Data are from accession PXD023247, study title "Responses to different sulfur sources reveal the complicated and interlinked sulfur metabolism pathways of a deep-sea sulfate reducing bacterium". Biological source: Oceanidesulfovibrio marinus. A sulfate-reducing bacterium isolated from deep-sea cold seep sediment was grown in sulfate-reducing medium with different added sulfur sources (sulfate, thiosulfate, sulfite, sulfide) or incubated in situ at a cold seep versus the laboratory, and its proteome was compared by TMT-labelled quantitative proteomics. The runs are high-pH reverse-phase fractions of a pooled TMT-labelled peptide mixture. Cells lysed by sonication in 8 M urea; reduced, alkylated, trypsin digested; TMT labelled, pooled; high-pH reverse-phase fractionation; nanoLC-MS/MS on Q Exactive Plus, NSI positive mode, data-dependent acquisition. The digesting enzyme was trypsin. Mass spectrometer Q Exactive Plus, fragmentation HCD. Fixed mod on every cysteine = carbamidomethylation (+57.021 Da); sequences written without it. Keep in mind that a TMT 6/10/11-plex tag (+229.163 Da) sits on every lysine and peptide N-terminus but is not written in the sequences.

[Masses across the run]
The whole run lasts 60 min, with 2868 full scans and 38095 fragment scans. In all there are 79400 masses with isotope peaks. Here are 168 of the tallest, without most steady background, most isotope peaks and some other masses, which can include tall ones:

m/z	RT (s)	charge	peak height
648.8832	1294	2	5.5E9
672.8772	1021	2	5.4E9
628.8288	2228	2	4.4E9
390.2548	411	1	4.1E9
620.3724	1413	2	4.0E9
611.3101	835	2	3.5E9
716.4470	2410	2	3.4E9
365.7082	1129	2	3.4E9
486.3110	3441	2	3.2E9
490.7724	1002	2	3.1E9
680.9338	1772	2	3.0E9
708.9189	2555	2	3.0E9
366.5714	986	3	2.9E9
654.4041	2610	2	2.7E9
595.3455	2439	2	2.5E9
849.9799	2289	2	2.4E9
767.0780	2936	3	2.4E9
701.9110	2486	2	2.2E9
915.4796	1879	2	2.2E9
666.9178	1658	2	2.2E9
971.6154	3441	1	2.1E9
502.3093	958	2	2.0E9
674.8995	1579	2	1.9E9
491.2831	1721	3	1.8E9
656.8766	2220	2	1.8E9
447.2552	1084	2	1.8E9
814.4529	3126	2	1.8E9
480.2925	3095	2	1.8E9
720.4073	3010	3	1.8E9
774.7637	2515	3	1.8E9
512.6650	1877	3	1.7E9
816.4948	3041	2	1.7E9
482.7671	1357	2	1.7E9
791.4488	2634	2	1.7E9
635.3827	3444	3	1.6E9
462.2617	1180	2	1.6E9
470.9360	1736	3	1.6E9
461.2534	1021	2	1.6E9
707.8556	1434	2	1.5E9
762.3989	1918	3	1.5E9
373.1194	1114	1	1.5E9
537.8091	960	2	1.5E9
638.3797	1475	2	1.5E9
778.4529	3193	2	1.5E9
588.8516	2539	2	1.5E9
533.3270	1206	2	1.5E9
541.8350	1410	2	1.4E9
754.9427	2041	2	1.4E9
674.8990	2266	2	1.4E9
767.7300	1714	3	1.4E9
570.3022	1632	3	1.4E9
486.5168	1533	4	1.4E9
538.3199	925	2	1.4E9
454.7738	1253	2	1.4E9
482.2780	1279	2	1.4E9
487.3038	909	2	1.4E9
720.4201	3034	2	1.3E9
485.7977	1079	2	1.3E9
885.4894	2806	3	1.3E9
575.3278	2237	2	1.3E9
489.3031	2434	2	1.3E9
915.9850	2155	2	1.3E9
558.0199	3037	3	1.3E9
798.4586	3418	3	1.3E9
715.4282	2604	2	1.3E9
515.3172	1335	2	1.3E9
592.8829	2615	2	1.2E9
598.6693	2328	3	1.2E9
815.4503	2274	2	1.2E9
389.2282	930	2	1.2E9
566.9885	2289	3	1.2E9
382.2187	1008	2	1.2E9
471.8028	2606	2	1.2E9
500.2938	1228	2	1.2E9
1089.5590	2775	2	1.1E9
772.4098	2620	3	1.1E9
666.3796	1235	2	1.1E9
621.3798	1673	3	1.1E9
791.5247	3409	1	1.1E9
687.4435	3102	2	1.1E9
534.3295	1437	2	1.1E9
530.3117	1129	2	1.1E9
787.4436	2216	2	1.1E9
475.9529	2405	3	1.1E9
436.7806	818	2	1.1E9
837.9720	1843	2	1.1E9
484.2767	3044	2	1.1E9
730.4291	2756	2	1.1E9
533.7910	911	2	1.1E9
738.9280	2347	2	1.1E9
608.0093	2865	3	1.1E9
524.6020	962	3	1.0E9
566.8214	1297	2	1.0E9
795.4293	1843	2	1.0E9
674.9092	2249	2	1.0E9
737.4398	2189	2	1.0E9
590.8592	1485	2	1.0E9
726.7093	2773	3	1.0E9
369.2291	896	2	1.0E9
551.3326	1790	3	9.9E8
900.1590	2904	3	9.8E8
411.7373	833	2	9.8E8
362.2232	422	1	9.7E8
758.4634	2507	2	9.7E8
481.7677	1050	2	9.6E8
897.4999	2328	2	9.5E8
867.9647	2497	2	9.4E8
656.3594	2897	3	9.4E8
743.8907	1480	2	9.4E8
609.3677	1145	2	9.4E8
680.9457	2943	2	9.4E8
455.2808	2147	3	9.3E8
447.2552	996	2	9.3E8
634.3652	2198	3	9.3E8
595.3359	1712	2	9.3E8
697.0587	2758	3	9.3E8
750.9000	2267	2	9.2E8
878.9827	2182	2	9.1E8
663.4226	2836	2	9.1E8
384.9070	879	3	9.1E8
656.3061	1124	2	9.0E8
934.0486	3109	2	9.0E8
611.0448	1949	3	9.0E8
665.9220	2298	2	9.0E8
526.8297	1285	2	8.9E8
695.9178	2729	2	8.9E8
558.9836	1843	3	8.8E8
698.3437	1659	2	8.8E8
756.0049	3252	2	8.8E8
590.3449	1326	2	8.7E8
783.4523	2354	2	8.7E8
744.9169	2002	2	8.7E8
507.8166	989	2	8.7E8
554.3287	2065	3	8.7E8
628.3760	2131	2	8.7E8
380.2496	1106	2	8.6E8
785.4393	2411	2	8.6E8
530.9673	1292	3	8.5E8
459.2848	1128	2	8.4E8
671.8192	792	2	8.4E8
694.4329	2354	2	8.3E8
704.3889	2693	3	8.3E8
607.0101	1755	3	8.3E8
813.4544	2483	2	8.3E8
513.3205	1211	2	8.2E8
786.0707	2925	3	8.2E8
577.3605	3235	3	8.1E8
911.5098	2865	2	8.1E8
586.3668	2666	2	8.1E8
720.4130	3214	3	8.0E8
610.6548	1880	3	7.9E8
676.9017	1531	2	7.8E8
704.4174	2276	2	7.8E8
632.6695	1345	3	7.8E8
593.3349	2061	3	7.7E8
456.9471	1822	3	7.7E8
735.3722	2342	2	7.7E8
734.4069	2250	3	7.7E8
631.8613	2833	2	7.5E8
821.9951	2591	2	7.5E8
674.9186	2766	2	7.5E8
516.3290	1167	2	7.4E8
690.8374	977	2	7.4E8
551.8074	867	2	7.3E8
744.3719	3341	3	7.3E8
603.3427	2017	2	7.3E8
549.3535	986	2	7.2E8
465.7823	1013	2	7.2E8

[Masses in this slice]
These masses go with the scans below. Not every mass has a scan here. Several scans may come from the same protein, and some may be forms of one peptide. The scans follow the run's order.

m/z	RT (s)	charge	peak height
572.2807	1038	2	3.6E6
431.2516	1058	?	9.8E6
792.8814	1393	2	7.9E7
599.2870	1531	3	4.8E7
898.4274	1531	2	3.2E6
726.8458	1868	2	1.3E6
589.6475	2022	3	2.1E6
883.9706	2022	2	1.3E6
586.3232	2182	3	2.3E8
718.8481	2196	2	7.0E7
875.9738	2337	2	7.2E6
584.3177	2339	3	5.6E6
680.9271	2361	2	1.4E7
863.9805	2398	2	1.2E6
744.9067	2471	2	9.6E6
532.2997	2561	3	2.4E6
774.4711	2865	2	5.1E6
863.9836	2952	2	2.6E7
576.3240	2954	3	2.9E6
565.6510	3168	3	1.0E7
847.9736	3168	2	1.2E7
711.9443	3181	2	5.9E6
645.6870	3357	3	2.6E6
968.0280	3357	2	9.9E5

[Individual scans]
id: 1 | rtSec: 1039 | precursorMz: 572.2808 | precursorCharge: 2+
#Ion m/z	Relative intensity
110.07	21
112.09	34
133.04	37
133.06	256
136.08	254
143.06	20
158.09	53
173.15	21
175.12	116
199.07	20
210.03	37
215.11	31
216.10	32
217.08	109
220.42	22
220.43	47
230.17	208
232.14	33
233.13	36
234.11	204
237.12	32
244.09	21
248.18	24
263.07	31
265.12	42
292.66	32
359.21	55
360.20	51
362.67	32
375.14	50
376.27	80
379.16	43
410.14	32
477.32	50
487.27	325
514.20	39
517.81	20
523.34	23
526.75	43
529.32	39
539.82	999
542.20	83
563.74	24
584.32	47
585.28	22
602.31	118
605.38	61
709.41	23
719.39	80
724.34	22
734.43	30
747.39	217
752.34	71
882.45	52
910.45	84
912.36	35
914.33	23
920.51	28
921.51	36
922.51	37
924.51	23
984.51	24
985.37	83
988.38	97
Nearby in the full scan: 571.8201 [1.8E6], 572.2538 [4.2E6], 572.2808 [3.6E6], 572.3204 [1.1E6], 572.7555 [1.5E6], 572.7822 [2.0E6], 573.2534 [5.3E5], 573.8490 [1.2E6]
Ranking:
1) EQPYYTN | 0.99
Fragment matches: 133.06 (y1); 136.08 (imm Y); 216.10 (y2-H2O); 217.08 (y2-NH3); 230.17 (whole tag); 234.11 (y2); 359.21 (b1); 379.16 (y3-H2O); 487.27 (b2); 584.32 (b3); 719.39 (a4); 747.39 (b4); 882.45 (a5); 910.45 (b5)

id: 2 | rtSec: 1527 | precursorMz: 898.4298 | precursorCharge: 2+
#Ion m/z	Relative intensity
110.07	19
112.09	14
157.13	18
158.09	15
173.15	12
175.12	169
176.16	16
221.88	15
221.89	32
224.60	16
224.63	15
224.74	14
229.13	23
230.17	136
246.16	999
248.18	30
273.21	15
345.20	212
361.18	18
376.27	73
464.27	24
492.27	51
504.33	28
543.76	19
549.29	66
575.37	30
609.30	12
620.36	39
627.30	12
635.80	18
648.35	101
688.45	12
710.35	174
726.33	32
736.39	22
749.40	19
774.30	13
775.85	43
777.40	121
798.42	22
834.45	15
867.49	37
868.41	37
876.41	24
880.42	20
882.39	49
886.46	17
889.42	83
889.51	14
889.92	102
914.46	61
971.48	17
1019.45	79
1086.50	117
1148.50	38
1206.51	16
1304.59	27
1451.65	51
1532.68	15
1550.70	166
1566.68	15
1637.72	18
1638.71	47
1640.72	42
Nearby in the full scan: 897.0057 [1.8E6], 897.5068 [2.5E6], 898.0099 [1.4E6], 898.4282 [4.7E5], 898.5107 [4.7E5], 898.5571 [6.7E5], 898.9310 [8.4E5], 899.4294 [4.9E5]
Ranking:
1) DFGVEHGDTTFDAR | 0.99
Fragment matches: 110.07 (imm H); 112.09 (imm R-NH3); 158.09 (y1-NH3); 175.12 (y1); 229.13 (y2-NH3); 230.17 (whole tag); 246.16 (y2); 345.20 (b1); 361.18 (y3); 464.27 (a2); 492.27 (b2); 543.76 (b8(2+)); 549.29 (b3); 609.30 (y5); 620.36 (a4); 635.80 (b10-H2O(2+)); 648.35 (b4); 710.35 (y6); 726.33 (y13(2+)); 749.40 (a5); 775.85 (b12(2+)); 777.40 (b5); 882.39 (y8); 886.46 (a6); 889.42 (precursor-H2O(2+)); 889.92 (precursor-H2O(2+) 13C); 914.46 (b6); 971.48 (b7); 1019.45 (y9); 1086.50 (b8); 1148.50 (y10); 1304.59 (y12); 1451.65 (y13); 1532.68 (b12-H2O); 1550.70 (b12)

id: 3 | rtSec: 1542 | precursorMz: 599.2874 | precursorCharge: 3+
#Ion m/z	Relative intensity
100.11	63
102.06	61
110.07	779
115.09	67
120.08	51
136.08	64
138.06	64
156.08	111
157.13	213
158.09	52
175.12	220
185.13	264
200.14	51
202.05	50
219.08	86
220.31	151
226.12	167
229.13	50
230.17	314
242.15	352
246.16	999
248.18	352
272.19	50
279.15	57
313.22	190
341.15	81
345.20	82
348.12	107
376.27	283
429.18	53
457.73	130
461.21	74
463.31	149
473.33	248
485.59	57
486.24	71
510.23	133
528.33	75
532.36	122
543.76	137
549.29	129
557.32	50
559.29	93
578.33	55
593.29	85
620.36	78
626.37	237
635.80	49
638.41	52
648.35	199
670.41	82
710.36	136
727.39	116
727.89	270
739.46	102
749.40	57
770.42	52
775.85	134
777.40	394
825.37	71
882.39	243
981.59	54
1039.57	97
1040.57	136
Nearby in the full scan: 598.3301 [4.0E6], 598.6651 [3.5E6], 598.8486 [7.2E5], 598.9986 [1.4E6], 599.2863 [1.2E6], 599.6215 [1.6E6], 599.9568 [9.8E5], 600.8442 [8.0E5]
The same neutral mass as scan 2, at another charge and at about the same time. The peaks in common include that scan's b3, b4, b5, b8(2+), b12(2+), y1, y2 and y8.
Ranking:
1) DFGVEHGDTTFDAR | 0.99
Fragment matches: 102.06 (imm E); 110.07 (imm H); 120.08 (imm F); 158.09 (y1-NH3); 175.12 (y1); 229.13 (y2-NH3); 230.17 (whole tag); 246.16 (y2); 345.20 (b1); 457.73 (b6(2+)); 486.24 (b7(2+)); 510.23 (y9(2+)); 543.76 (b8(2+)); 549.29 (b3); 620.36 (a4); 635.80 (b10-H2O(2+)); 648.35 (b4); 749.40 (a5); 775.85 (b12(2+)); 777.40 (b5); 825.37 (y7); 882.39 (y8)

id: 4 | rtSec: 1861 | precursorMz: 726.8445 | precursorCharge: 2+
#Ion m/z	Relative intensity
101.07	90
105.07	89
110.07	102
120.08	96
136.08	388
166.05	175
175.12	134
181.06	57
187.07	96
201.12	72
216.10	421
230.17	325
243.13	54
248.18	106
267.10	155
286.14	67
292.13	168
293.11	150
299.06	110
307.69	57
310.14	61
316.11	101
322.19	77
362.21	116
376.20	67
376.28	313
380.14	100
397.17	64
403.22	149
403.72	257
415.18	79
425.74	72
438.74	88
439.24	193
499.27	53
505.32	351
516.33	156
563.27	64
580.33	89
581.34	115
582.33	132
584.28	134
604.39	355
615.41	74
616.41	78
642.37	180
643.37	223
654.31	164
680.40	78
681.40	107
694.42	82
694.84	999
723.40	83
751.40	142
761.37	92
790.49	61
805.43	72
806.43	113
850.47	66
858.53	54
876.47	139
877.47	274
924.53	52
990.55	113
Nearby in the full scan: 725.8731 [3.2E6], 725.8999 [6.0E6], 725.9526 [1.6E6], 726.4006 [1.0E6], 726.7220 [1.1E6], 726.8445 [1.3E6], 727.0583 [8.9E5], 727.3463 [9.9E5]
Ranking:
1) SWEELPCM(+15.99)R | 0.90
Fragment matches: 175.12 (y1); 230.17 (whole tag); 694.84 (precursor-CH4SO(2+)); 761.37 (b4)

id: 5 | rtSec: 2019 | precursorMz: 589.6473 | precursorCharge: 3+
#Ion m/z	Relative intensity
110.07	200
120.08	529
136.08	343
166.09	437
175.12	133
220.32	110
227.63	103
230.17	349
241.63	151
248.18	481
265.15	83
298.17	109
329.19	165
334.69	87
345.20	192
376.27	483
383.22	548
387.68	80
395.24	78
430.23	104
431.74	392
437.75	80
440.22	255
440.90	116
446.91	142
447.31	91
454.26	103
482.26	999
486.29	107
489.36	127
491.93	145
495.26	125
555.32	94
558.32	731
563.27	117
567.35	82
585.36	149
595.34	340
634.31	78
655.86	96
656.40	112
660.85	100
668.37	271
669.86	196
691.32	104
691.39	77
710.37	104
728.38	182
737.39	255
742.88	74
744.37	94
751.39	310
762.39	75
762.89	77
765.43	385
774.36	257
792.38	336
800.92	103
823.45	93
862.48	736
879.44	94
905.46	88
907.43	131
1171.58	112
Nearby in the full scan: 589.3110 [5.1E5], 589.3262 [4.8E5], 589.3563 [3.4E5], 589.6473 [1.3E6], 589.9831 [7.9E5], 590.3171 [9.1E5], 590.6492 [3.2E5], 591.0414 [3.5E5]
Ranking:
1) M(+15.99)ADAGTLPPPLEGPR | 0.99
Fragment matches: 175.12 (y1); 230.17 (whole tag); 329.19 (y3); 334.69 (y6(2+)); 383.22 (y7(2+)); 430.23 (b2-H2O); 431.74 (y8(2+)); 440.22 (y4-H2O); 558.32 (y11-H2O(2+)); 563.27 (b3); 634.31 (b4); 668.37 (y6); 691.32 (b5); 728.38 (b6-CH4SO); 765.43 (y7); 774.36 (b6-H2O); 792.38 (b6); 862.48 (y8); 905.46 (b7)

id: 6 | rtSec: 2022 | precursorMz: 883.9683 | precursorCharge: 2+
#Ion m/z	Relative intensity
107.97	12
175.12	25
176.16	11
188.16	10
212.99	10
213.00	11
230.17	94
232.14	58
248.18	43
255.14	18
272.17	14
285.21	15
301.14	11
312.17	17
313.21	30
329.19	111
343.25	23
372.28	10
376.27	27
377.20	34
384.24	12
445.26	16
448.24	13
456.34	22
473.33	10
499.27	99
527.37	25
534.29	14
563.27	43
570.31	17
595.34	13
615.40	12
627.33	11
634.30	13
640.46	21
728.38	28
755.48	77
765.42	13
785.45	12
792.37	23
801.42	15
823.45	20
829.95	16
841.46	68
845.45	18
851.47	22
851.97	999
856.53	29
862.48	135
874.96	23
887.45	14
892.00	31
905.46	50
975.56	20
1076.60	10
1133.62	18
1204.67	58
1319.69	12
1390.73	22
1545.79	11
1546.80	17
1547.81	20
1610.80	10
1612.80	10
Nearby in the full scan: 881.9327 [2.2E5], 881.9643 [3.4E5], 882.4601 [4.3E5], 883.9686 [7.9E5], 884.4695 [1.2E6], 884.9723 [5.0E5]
Same neutral mass as scan 5, at another charge and at about the same time. Shared peaks include scan 5's b3, b4, b6, b7, y1, y3, y7 and y8.
Ranking:
1) M(+15.99)ADAGTLPPPLEGPR | 0.99
Fragment matches: 175.12 (y1); 230.17 (whole tag); 255.14 (y2-NH3); 272.17 (y2); 312.17 (y3-NH3); 329.19 (y3); 377.20 (b1); 384.24 (b2-CH4SO); 448.24 (b2); 499.27 (b3-CH4SO); 534.29 (internal-PPPLE); 563.27 (b3); 570.31 (b4-CH4SO); 627.33 (b5-CH4SO); 634.30 (b4); 728.38 (b6-CH4SO); 765.42 (y7); 792.37 (b6); 841.46 (b7-CH4SO); 845.45 (y8-NH3); 851.97 (precursor-CH4SO(2+)); 862.48 (y8); 874.96 (precursor-H2O(2+)); 887.45 (b7-H2O); 905.46 (b7); 975.56 (y9); 1076.60 (y10); 1133.62 (y11); 1204.67 (y12); 1319.69 (y13); 1390.73 (y14)

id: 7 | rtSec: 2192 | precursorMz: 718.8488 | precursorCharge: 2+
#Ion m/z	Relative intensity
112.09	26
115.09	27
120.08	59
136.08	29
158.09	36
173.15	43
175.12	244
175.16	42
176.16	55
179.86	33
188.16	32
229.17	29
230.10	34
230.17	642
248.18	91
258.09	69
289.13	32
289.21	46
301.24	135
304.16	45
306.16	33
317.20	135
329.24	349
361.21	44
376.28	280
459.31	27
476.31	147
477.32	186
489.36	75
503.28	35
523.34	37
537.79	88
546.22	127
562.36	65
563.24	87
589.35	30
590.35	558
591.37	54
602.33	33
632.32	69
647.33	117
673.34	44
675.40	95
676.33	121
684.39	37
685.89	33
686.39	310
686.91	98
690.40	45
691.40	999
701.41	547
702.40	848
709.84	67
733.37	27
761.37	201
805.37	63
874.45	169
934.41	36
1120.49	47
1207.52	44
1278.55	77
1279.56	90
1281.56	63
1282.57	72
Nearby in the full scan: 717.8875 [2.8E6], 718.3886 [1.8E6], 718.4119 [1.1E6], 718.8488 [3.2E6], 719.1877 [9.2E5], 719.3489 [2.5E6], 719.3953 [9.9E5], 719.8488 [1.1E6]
Ranking:
1) SWEELPCMR | 0.99
Fragment matches: 112.09 (imm R-NH3); 158.09 (y1-NH3); 175.12 (y1); 230.17 (whole tag); 289.13 (y2-NH3); 289.21 (a1); 306.16 (y2); 317.20 (b1); 503.28 (b2); 546.22 (y4-NH3); 563.24 (y4); 632.32 (b3); 676.33 (y5); 709.84 (precursor-H2O(2+)); 733.37 (a4); 761.37 (b4); 805.37 (y6); 874.45 (b5); 934.41 (y7); 1120.49 (y8)

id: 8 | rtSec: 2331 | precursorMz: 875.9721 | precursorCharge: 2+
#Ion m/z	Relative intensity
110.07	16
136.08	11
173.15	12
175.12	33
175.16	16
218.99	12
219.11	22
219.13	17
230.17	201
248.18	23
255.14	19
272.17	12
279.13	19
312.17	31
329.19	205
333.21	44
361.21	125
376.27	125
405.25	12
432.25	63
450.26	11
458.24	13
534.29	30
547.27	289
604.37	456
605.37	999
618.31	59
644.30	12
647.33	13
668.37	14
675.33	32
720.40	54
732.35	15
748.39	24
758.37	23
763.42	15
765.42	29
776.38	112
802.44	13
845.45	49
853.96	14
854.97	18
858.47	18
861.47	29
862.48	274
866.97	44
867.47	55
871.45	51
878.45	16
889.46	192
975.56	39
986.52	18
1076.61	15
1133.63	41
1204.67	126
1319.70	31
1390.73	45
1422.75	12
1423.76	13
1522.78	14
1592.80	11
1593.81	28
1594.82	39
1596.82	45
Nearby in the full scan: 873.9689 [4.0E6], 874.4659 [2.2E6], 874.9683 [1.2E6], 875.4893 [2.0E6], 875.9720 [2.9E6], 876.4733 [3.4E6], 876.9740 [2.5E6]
Compared with scan 5, this peptide measures about 15.99 Da lighter. The peaks in common include scan 5's y1, y3, y6, y7 and y8. Moved by the same mass: that scan's b3 to 547.27, b4 to 618.31, b5 to 675.33, b6 to 776.38, b7 to 889.46.
Ranking:
1) MADAGTLPPPLEGPR | 0.99
Fragment matches: 175.12 (y1); 230.17 (whole tag); 255.14 (y2-NH3); 272.17 (y2); 312.17 (y3-NH3); 329.19 (y3); 333.21 (a1); 361.21 (b1); 405.25 (internal-LPPP); 432.25 (b2); 458.24 (y4); 534.29 (internal-PPPLE); 547.27 (b3); 618.31 (b4); 668.37 (y6); 675.33 (b5); 748.39 (a6); 758.37 (b6-H2O); 765.42 (y7); 776.38 (b6); 845.45 (y8-NH3); 861.47 (a7); 862.48 (y8); 866.97 (precursor-H2O(2+)); 867.47 (precursor-H2O(2+) 13C); 871.45 (b7-H2O); 889.46 (b7); 975.56 (y9); 986.52 (b8); 1076.61 (y10); 1133.63 (y11); 1204.67 (y12); 1319.70 (y13); 1390.73 (y14); 1422.75 (b12); 1423.76 (b12 13C)

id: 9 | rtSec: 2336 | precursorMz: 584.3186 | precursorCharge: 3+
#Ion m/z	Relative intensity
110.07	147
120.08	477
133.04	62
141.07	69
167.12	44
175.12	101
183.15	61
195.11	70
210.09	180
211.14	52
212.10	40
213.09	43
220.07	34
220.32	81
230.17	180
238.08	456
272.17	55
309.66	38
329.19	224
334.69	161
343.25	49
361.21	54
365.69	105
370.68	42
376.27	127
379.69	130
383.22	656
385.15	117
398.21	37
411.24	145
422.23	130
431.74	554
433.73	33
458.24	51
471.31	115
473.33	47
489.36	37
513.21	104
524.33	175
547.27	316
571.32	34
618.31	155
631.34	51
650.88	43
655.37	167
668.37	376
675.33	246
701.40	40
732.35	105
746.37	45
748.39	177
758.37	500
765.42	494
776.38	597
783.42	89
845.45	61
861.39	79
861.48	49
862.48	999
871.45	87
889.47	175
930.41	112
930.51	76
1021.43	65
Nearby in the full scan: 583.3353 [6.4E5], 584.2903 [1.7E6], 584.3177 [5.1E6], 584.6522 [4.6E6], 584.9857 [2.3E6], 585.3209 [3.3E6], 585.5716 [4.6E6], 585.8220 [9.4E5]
The same neutral mass as scan 8, at another charge and at about the same time. Recurring here: that scan's b7, y1, y2, y3, y4, y6, y7 and y8.
Ranking:
1) MADAGTLPPPLEGPR | 0.99
Fragment matches: 167.12 (internal-PP-CO); 175.12 (y1); 183.15 (internal-LP-CO); 195.11 (internal-PP); 211.14 (internal-LP); 230.17 (whole tag); 272.17 (y2); 329.19 (y3); 334.69 (y6(2+)); 361.21 (b1); 383.22 (y7(2+)); 431.74 (y8(2+)); 458.24 (y4); 547.27 (b3); 571.32 (y5); 618.31 (b4); 668.37 (y6); 675.33 (b5); 748.39 (a6); 758.37 (b6-H2O); 765.42 (y7); 776.38 (b6); 845.45 (y8-NH3); 862.48 (y8); 871.45 (b7-H2O); 889.47 (b7)

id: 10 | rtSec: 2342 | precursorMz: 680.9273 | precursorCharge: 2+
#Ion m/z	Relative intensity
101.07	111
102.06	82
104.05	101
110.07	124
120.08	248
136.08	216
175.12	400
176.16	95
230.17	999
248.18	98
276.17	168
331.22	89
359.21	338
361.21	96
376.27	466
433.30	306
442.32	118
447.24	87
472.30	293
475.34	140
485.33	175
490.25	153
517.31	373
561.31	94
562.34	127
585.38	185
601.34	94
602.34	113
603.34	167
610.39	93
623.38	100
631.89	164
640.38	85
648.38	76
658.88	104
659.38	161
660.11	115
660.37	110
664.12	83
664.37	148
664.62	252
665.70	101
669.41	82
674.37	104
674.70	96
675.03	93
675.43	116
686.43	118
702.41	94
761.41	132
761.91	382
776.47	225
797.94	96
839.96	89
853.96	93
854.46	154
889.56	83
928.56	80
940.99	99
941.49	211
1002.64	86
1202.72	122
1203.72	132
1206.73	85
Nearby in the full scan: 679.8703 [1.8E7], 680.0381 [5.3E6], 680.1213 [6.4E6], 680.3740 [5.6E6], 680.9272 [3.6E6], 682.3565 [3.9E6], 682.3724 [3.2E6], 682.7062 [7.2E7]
Ranking:
1) ELITLEGK | 0.99
Fragment matches: 102.06 (imm E); 230.17 (whole tag); 331.22 (a1); 359.21 (b1); 376.27 (y1); 433.30 (y2); 472.30 (b2); 562.34 (y3); 585.38 (b3); 675.43 (y4); 686.43 (b4); 776.47 (y5); 889.56 (y6); 928.56 (b6); 1002.64 (y7)

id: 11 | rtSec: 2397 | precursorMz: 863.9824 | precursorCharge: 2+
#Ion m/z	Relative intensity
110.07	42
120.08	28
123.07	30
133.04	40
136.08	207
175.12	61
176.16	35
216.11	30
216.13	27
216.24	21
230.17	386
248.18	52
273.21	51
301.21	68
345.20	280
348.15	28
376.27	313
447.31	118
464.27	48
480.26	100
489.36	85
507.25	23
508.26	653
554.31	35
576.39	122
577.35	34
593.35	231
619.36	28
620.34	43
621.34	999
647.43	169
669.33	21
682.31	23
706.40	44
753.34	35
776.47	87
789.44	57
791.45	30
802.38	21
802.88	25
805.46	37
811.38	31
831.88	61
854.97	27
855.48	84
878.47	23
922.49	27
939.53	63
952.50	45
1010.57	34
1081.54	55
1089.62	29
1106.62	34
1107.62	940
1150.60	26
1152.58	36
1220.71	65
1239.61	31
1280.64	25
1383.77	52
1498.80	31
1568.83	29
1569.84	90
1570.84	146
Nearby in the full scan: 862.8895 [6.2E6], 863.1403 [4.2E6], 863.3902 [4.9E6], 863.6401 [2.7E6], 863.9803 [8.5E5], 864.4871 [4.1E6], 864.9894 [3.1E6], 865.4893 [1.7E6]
Ranking:
1) AYIEVMTAGDAK | 0.90
Fragment matches: 136.08 (imm Y); 230.17 (whole tag); 273.21 (a1); 301.21 (b1); 376.27 (y1); 447.31 (y2); 464.27 (b2); 577.35 (b3); 619.36 (y4); 706.40 (b4); 791.45 (y6); 805.46 (b5); 854.97 (precursor-H2O(2+)); 922.49 (y7); 1150.60 (y9); 1280.64 (b10)

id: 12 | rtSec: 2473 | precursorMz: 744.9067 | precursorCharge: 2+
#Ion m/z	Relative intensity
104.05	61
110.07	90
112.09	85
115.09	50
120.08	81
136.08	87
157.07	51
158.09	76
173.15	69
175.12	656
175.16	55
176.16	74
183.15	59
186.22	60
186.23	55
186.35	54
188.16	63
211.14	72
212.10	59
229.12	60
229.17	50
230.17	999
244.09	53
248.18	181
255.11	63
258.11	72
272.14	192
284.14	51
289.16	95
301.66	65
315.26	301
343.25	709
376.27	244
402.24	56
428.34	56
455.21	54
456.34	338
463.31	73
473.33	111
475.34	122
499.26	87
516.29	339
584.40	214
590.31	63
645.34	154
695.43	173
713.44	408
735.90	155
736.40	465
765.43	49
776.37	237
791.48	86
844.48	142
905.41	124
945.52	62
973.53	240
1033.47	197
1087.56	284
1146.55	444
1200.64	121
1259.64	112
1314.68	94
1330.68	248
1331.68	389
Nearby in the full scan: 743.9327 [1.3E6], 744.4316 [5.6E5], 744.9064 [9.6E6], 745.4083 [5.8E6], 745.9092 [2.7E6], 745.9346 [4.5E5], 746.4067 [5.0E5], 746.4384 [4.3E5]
Ranking:
1) LLQEMENINR | 0.99
Fragment matches: 104.05 (imm M); 112.09 (imm R-NH3); 158.09 (y1-NH3); 175.12 (y1); 230.17 (whole tag); 244.09 (internal-EN); 258.11 (internal-QE); 272.14 (y2-NH3); 289.16 (y2); 315.26 (a1); 343.25 (b1); 402.24 (y3); 428.34 (a2); 456.34 (b2); 499.26 (y4-NH3); 516.29 (y4); 584.40 (b3); 695.43 (b4-H2O); 713.44 (b4); 735.90 (precursor-H2O(2+)); 736.40 (precursor-NH3(2+)); 776.37 (y6); 844.48 (b5); 905.41 (y7); 945.52 (a6); 973.53 (b6); 1033.47 (y8); 1087.56 (b7); 1146.55 (y9); 1200.64 (b8); 1314.68 (b9)

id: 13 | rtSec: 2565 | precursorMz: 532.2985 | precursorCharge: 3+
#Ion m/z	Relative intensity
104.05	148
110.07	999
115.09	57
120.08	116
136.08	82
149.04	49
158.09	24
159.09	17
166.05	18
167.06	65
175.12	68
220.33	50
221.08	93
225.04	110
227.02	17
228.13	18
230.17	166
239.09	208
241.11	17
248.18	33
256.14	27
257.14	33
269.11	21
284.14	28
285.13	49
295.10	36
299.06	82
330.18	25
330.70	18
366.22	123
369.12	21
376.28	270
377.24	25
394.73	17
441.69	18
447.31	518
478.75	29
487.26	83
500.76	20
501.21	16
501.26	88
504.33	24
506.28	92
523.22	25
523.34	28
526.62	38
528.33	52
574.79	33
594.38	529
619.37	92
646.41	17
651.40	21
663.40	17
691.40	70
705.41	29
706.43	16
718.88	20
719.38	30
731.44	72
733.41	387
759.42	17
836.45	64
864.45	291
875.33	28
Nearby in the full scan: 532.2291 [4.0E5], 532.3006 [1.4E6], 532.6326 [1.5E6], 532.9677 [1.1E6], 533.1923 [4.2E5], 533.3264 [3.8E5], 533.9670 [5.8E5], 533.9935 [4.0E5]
Ranking:
1) FELNMHFAK | 0.99
Fragment matches: 104.05 (imm M); 110.07 (imm H); 120.08 (imm F); 228.13 (internal-LN); 230.17 (whole tag); 241.11 (internal-MH-CO); 257.14 (internal-HF-CO); 269.11 (internal-MH); 285.13 (internal-HF); 366.22 (y4(2+)); 376.28 (y1); 377.24 (b1); 447.31 (y2); 501.26 (b6(2+)); 506.28 (b2); 526.62 (precursor-NH3(3+)); 574.79 (b7(2+)); 594.38 (y3); 619.37 (b3); 705.41 (a4); 731.44 (y4); 733.41 (b4); 836.45 (a5); 864.45 (b5)

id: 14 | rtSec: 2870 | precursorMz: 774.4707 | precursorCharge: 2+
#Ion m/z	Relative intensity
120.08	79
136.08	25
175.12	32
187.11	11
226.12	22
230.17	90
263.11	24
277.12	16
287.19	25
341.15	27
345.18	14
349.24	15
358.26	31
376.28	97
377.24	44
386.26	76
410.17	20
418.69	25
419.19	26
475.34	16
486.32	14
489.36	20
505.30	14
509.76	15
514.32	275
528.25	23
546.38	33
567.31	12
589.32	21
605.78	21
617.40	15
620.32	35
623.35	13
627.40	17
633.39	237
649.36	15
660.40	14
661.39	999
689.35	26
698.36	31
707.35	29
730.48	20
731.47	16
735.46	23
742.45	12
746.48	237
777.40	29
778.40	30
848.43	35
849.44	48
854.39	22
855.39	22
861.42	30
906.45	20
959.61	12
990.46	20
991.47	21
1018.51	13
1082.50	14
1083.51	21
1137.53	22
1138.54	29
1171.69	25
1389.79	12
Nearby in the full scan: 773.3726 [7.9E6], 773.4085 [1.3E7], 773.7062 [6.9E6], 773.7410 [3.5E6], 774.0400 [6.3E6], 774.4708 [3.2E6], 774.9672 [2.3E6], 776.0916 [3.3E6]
Ranking: unassigned
Part of the spectrum fits: GAFDSM(+15.99)LDVFEYGLSHER (3+), giving 175.12 (y1); 505.30 (b3); 528.25 (y4); 620.32 (b4); 698.36 (y6); 707.35 (b5); 854.39 (b6); 861.42 (y7); 990.46 (y8); 1082.50 (b8); 1137.53 (y9)

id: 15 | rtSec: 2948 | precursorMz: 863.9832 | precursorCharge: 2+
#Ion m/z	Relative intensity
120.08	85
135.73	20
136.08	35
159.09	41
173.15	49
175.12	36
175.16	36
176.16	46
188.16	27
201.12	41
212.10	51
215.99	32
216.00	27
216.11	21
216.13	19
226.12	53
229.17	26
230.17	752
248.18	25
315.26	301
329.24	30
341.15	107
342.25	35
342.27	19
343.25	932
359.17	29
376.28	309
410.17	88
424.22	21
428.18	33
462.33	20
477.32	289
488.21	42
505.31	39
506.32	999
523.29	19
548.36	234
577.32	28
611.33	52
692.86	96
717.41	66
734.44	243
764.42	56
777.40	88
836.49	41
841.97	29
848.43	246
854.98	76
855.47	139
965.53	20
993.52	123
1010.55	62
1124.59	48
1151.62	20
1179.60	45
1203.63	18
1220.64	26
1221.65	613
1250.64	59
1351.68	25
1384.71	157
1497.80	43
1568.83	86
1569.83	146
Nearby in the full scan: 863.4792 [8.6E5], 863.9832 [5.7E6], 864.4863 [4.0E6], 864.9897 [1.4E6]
Ranking:
1) LYPNFEWATK | 0.99
Fragment matches: 120.08 (imm F); 136.08 (imm Y); 159.09 (imm W); 212.10 (internal-PN); 230.17 (whole tag); 315.26 (a1); 343.25 (b1); 359.17 (internal-PNF); 376.28 (y1); 477.32 (y2); 488.21 (internal-PNFE); 506.32 (b2); 548.36 (y3); 611.33 (y8(2+)); 692.86 (y9(2+)); 717.41 (b4); 734.44 (y4); 854.98 (precursor-H2O(2+)); 855.47 (precursor-NH3(2+)); 965.53 (a6); 993.52 (b6); 1010.55 (y6); 1124.59 (y7); 1179.60 (b7); 1203.63 (y8-H2O); 1221.65 (y8); 1250.64 (b8); 1351.68 (b9); 1384.71 (y9)

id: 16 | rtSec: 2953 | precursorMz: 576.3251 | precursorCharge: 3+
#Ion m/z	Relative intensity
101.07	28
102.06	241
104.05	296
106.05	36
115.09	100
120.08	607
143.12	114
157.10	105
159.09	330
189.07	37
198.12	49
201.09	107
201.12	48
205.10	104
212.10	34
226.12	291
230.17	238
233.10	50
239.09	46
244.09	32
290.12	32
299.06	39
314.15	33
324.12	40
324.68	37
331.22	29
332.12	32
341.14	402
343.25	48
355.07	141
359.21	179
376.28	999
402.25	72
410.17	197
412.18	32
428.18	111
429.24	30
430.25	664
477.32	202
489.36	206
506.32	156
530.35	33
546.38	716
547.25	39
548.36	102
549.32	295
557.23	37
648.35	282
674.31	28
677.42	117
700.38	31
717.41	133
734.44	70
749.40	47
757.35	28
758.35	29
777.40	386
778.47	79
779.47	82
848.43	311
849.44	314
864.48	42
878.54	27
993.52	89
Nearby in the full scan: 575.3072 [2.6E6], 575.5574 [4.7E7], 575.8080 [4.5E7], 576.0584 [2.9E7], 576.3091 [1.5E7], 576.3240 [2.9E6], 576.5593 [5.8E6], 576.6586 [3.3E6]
Same neutral mass as scan 15, in a different charge state and at about the same time. Recurring here: scan 15's b1, b2, b4, b6, y1, y2, y3 and y4.
Ranking:
1) LYPNFEWATK | 0.99
Fragment matches: 102.06 (imm E); 120.08 (imm F); 159.09 (imm W); 230.17 (whole tag); 343.25 (b1); 359.21 (y4-NH3(2+)); 376.28 (y1); 477.32 (y2); 506.32 (b2); 530.35 (y3-H2O); 548.36 (y3); 717.41 (b4); 734.44 (y4); 864.48 (b5); 993.52 (b6)
Probably mixed in: EAFAEAPQDSFVTMGIK (4+), giving 430.25 (b2); 489.36 (y2); 546.38 (y3); 648.35 (b4); 677.42 (y4); 777.40 (b5); 778.47 (y5); 848.43 (b6)

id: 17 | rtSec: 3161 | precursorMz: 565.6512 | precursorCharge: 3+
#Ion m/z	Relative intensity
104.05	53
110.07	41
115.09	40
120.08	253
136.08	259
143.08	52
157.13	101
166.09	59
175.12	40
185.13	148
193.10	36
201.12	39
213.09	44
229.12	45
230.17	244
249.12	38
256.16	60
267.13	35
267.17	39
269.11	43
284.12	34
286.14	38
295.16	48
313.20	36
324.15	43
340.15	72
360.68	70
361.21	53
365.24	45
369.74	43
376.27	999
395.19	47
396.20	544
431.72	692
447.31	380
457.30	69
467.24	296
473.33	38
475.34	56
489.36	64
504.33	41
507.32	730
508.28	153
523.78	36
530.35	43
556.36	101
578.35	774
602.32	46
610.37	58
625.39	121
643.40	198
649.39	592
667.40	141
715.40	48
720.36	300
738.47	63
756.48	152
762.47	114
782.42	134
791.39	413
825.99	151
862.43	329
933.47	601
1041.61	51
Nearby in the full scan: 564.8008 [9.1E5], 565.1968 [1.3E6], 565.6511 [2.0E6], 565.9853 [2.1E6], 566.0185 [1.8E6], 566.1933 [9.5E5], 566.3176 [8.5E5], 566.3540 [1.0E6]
Ranking:
1) MFPDAAALAAMK | 0.99
Fragment matches: 104.05 (imm M); 115.09 (internal-AA-CO); 120.08 (imm F); 143.08 (internal-AA); 157.13 (internal-AL-CO); 185.13 (internal-AL); 213.09 (internal-PD); 230.17 (whole tag); 256.16 (internal-AAL); 284.12 (internal-PDA); 361.21 (b1); 376.27 (y1); 507.32 (y2); 508.28 (b2); 578.35 (y3); 649.39 (y4); 720.36 (b4); 762.47 (y5); 791.39 (b5); 862.43 (b6); 933.47 (b7)

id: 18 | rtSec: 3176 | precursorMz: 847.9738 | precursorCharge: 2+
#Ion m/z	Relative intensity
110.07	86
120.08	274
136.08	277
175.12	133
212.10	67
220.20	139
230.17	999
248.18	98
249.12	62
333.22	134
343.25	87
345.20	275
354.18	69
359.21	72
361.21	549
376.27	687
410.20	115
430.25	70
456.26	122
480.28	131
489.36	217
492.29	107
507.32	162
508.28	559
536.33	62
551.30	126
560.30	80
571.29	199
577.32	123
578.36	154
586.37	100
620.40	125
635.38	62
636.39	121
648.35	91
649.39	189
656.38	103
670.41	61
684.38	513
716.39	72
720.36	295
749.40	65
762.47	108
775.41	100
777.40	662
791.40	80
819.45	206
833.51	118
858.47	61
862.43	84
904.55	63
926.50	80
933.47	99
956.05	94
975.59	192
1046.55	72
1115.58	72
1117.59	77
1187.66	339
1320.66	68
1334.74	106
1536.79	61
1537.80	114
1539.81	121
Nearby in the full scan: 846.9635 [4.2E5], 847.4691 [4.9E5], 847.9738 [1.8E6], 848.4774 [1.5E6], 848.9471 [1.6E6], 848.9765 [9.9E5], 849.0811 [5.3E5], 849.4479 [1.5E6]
Same neutral mass as scan 17, in a different charge state and at about the same time. Shared peaks include scan 17's b5, b6, b7, y1, y2, y3, y4 and y5.
Ranking:
1) MFPDAAALAAMK | 0.99
Fragment matches: 120.08 (imm F); 230.17 (whole tag); 333.22 (a1); 361.21 (b1); 376.27 (y1); 480.28 (a2); 507.32 (y2); 508.28 (b2); 578.36 (y3); 649.39 (y4); 720.36 (b4); 762.47 (y5); 791.40 (b5); 833.51 (y6); 862.43 (b6); 904.55 (y7); 933.47 (b7); 975.59 (y8); 1046.55 (b8); 1117.59 (b9); 1187.66 (y10); 1334.74 (y11)

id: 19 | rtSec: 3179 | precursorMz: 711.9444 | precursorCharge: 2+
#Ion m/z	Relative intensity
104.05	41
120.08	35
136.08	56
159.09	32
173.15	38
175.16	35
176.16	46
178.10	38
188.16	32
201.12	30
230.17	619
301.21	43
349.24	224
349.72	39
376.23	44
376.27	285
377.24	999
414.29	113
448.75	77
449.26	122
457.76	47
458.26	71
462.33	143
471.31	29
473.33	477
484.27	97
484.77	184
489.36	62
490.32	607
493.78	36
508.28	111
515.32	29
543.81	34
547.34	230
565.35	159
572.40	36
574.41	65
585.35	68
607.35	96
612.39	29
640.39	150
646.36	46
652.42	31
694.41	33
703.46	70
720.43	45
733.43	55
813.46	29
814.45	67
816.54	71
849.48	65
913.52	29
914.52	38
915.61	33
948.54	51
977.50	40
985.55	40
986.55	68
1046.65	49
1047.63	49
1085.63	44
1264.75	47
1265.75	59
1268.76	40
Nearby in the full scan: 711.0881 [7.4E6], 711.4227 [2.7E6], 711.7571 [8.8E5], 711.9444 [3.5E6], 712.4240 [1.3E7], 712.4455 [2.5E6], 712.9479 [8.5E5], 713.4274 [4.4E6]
Ranking:
1) FMVIEVVK | 0.99
Fragment matches: 104.05 (imm M); 120.08 (imm F); 230.17 (whole tag); 349.24 (a1); 376.27 (y1); 377.24 (b1); 508.28 (b2); 515.32 (y7-NH3(2+)); 574.41 (y3); 607.35 (b3); 703.46 (y4); 720.43 (b4); 816.54 (y5); 849.48 (b5); 915.61 (y6); 948.54 (b6); 1046.65 (y7)

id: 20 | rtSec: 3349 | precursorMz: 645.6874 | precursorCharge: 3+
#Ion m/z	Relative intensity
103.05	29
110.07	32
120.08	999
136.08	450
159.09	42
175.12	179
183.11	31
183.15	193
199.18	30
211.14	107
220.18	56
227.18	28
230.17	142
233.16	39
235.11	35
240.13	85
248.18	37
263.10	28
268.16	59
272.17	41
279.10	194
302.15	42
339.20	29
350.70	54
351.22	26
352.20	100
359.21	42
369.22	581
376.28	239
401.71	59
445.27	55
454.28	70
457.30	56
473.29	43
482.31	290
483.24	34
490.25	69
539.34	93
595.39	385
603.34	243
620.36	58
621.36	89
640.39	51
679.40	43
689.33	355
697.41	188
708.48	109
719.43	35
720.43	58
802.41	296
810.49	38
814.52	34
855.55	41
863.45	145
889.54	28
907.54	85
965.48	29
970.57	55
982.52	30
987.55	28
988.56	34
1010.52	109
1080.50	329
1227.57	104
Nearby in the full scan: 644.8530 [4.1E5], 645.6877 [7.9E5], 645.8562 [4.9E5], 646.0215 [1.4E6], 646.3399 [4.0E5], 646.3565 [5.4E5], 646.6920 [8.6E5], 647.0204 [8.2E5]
Ranking:
1) ETGGDIYDFILIPPR | 0.99
Fragment matches: 120.08 (imm F); 136.08 (imm Y); 175.12 (y1); 183.15 (internal-IP-CO); 199.18 (internal-IL-CO); 211.14 (internal-IP); 227.18 (internal-IL); 230.17 (whole tag); 235.11 (internal-DF-CO); 263.10 (internal-DF); 272.17 (y2); 279.10 (internal-YD); 352.20 (y3-NH3); 359.21 (b1); 369.22 (y3); 482.31 (y4); 595.39 (y5); 689.33 (b5); 708.48 (y6); 802.41 (b6); 855.55 (y7); 965.48 (b7); 970.57 (y8); 1080.50 (b8); 1227.57 (b9)

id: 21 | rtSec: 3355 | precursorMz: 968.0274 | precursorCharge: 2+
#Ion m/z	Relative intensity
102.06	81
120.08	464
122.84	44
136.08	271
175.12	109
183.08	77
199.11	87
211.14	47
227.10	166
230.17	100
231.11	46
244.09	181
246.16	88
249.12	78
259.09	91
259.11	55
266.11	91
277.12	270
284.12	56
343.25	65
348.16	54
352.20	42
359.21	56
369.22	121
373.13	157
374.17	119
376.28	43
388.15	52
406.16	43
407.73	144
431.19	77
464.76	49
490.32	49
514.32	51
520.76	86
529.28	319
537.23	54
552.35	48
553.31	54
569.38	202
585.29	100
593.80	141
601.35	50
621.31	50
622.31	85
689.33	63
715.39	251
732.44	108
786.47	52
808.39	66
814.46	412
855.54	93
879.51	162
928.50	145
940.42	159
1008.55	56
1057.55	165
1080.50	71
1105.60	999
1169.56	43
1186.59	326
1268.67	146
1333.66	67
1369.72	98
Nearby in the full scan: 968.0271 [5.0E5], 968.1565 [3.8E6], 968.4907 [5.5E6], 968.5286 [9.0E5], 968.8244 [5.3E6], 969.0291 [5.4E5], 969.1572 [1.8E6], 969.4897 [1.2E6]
Same neutral mass as scan 20, in a different charge state and at about the same time. The peaks in common include that scan's b1, b5, b8, y1, y3 and y7.
Ranking:
1) ETGGDIYDFILIPPR | 0.90
Fragment matches: 102.06 (imm E); 120.08 (imm F); 136.08 (imm Y); 175.12 (y1); 230.17 (whole tag); 352.20 (y3-NH3); 359.21 (b1); 369.22 (y3); 689.33 (b5); 855.54 (y7); 1080.50 (b8)
Probably mixed in: LGGGSNVNEEFEATYPEFYPLIAR (3+), giving 246.16 (y2); 514.32 (b4); 569.38 (y5); 601.35 (b5); 715.39 (b6); 732.44 (y6); 814.46 (b7); 879.51 (y7); 928.50 (b8); 1008.55 (y8); 1057.55 (b9); 1105.60 (y9); 1186.59 (b10); 1268.67 (y10); 1333.66 (b11); 1369.72 (y11)

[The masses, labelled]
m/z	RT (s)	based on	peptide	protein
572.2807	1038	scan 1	EQPYYTN	Ribonucleoside triphosphate reductase (A0ABX6NGK4)
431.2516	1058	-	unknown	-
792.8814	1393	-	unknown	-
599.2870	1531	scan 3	DFGVEHGDTTFDAR	Phosphate uptake regulator PhoU (A0A6P1ZI39)
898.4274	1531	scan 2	DFGVEHGDTTFDAR	Phosphate uptake regulator PhoU (A0A6P1ZI39)
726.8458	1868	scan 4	SWEELPCM(+15.99)R	DUF2156 domain-containing protein (A0A6P1ZKI3)
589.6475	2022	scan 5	M(+15.99)ADAGTLPPPLEGPR	indole-3-glycerol-phosphate synthase (A0ABX6NGZ5)
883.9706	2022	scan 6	M(+15.99)ADAGTLPPPLEGPR	indole-3-glycerol-phosphate synthase (A0ABX6NGZ5)
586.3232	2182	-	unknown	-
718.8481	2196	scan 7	SWEELPCMR	DUF2156 domain-containing protein (A0A6P1ZKI3)
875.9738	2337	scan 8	MADAGTLPPPLEGPR	indole-3-glycerol-phosphate synthase (A0ABX6NGZ5)
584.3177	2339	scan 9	MADAGTLPPPLEGPR	indole-3-glycerol-phosphate synthase (A0ABX6NGZ5)
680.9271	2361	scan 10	ELITLEGK	DUF2156 domain-containing protein (A0A6P1ZKI3)
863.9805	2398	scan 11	AYIEVMTAGDAK	Ribonucleoside triphosphate reductase (A0ABX6NGK4)
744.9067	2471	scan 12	LLQEMENINR	Phosphate uptake regulator PhoU (A0A6P1ZI39)
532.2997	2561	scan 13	FELNMHFAK	Phosphate uptake regulator PhoU (A0A6P1ZI39)
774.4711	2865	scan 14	unknown	-
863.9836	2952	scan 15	LYPNFEWATK	Phosphate uptake regulator PhoU (A0A6P1ZI39)
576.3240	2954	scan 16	LYPNFEWATK	Phosphate uptake regulator PhoU (A0A6P1ZI39)
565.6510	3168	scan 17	MFPDAAALAAMK	indole-3-glycerol-phosphate synthase (A0ABX6NGZ5)
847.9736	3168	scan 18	MFPDAAALAAMK	indole-3-glycerol-phosphate synthase (A0ABX6NGZ5)
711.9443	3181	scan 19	FMVIEVVK	Phosphate uptake regulator PhoU (A0A6P1ZI39)
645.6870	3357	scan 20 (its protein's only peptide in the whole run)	ETGGDIYDFILIPPR	HAMP domain-containing protein (A0A6P1ZH01) (rests on one peptide)
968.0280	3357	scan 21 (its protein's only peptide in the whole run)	ETGGDIYDFILIPPR	HAMP domain-containing protein (A0A6P1ZH01) (rests on one peptide)

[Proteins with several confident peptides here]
- Scans 1 and 11: 2 peptides of Ribonucleoside triphosphate reductase (E8L03_12815, A0ABX6NGK4). These scans cover residues 342-353 and 587-593 of its 730 residues.
- Scans 2, 3, 12, 13, 15, 16 and 19: 5 peptides of Phosphate uptake regulator PhoU (DQK91_12530, A0A6P1ZI39). These scans cover residues 19-26, 292-301, 389-398, 499-512 and 527-535 of its 568 residues.
- Scans 4, 7 and 10: 2 peptides of DUF2156 domain-containing protein (DQK91_00565, A0A6P1ZKI3). These scans cover residues 135-142 and 205-213 of its 304 residues.
- Scans 5, 6, 8, 9, 17 and 18: 2 peptides of indole-3-glycerol-phosphate synthase (E8L03_13425, A0ABX6NGZ5). These scans cover residues 19-33 and 137-148 of its 255 residues.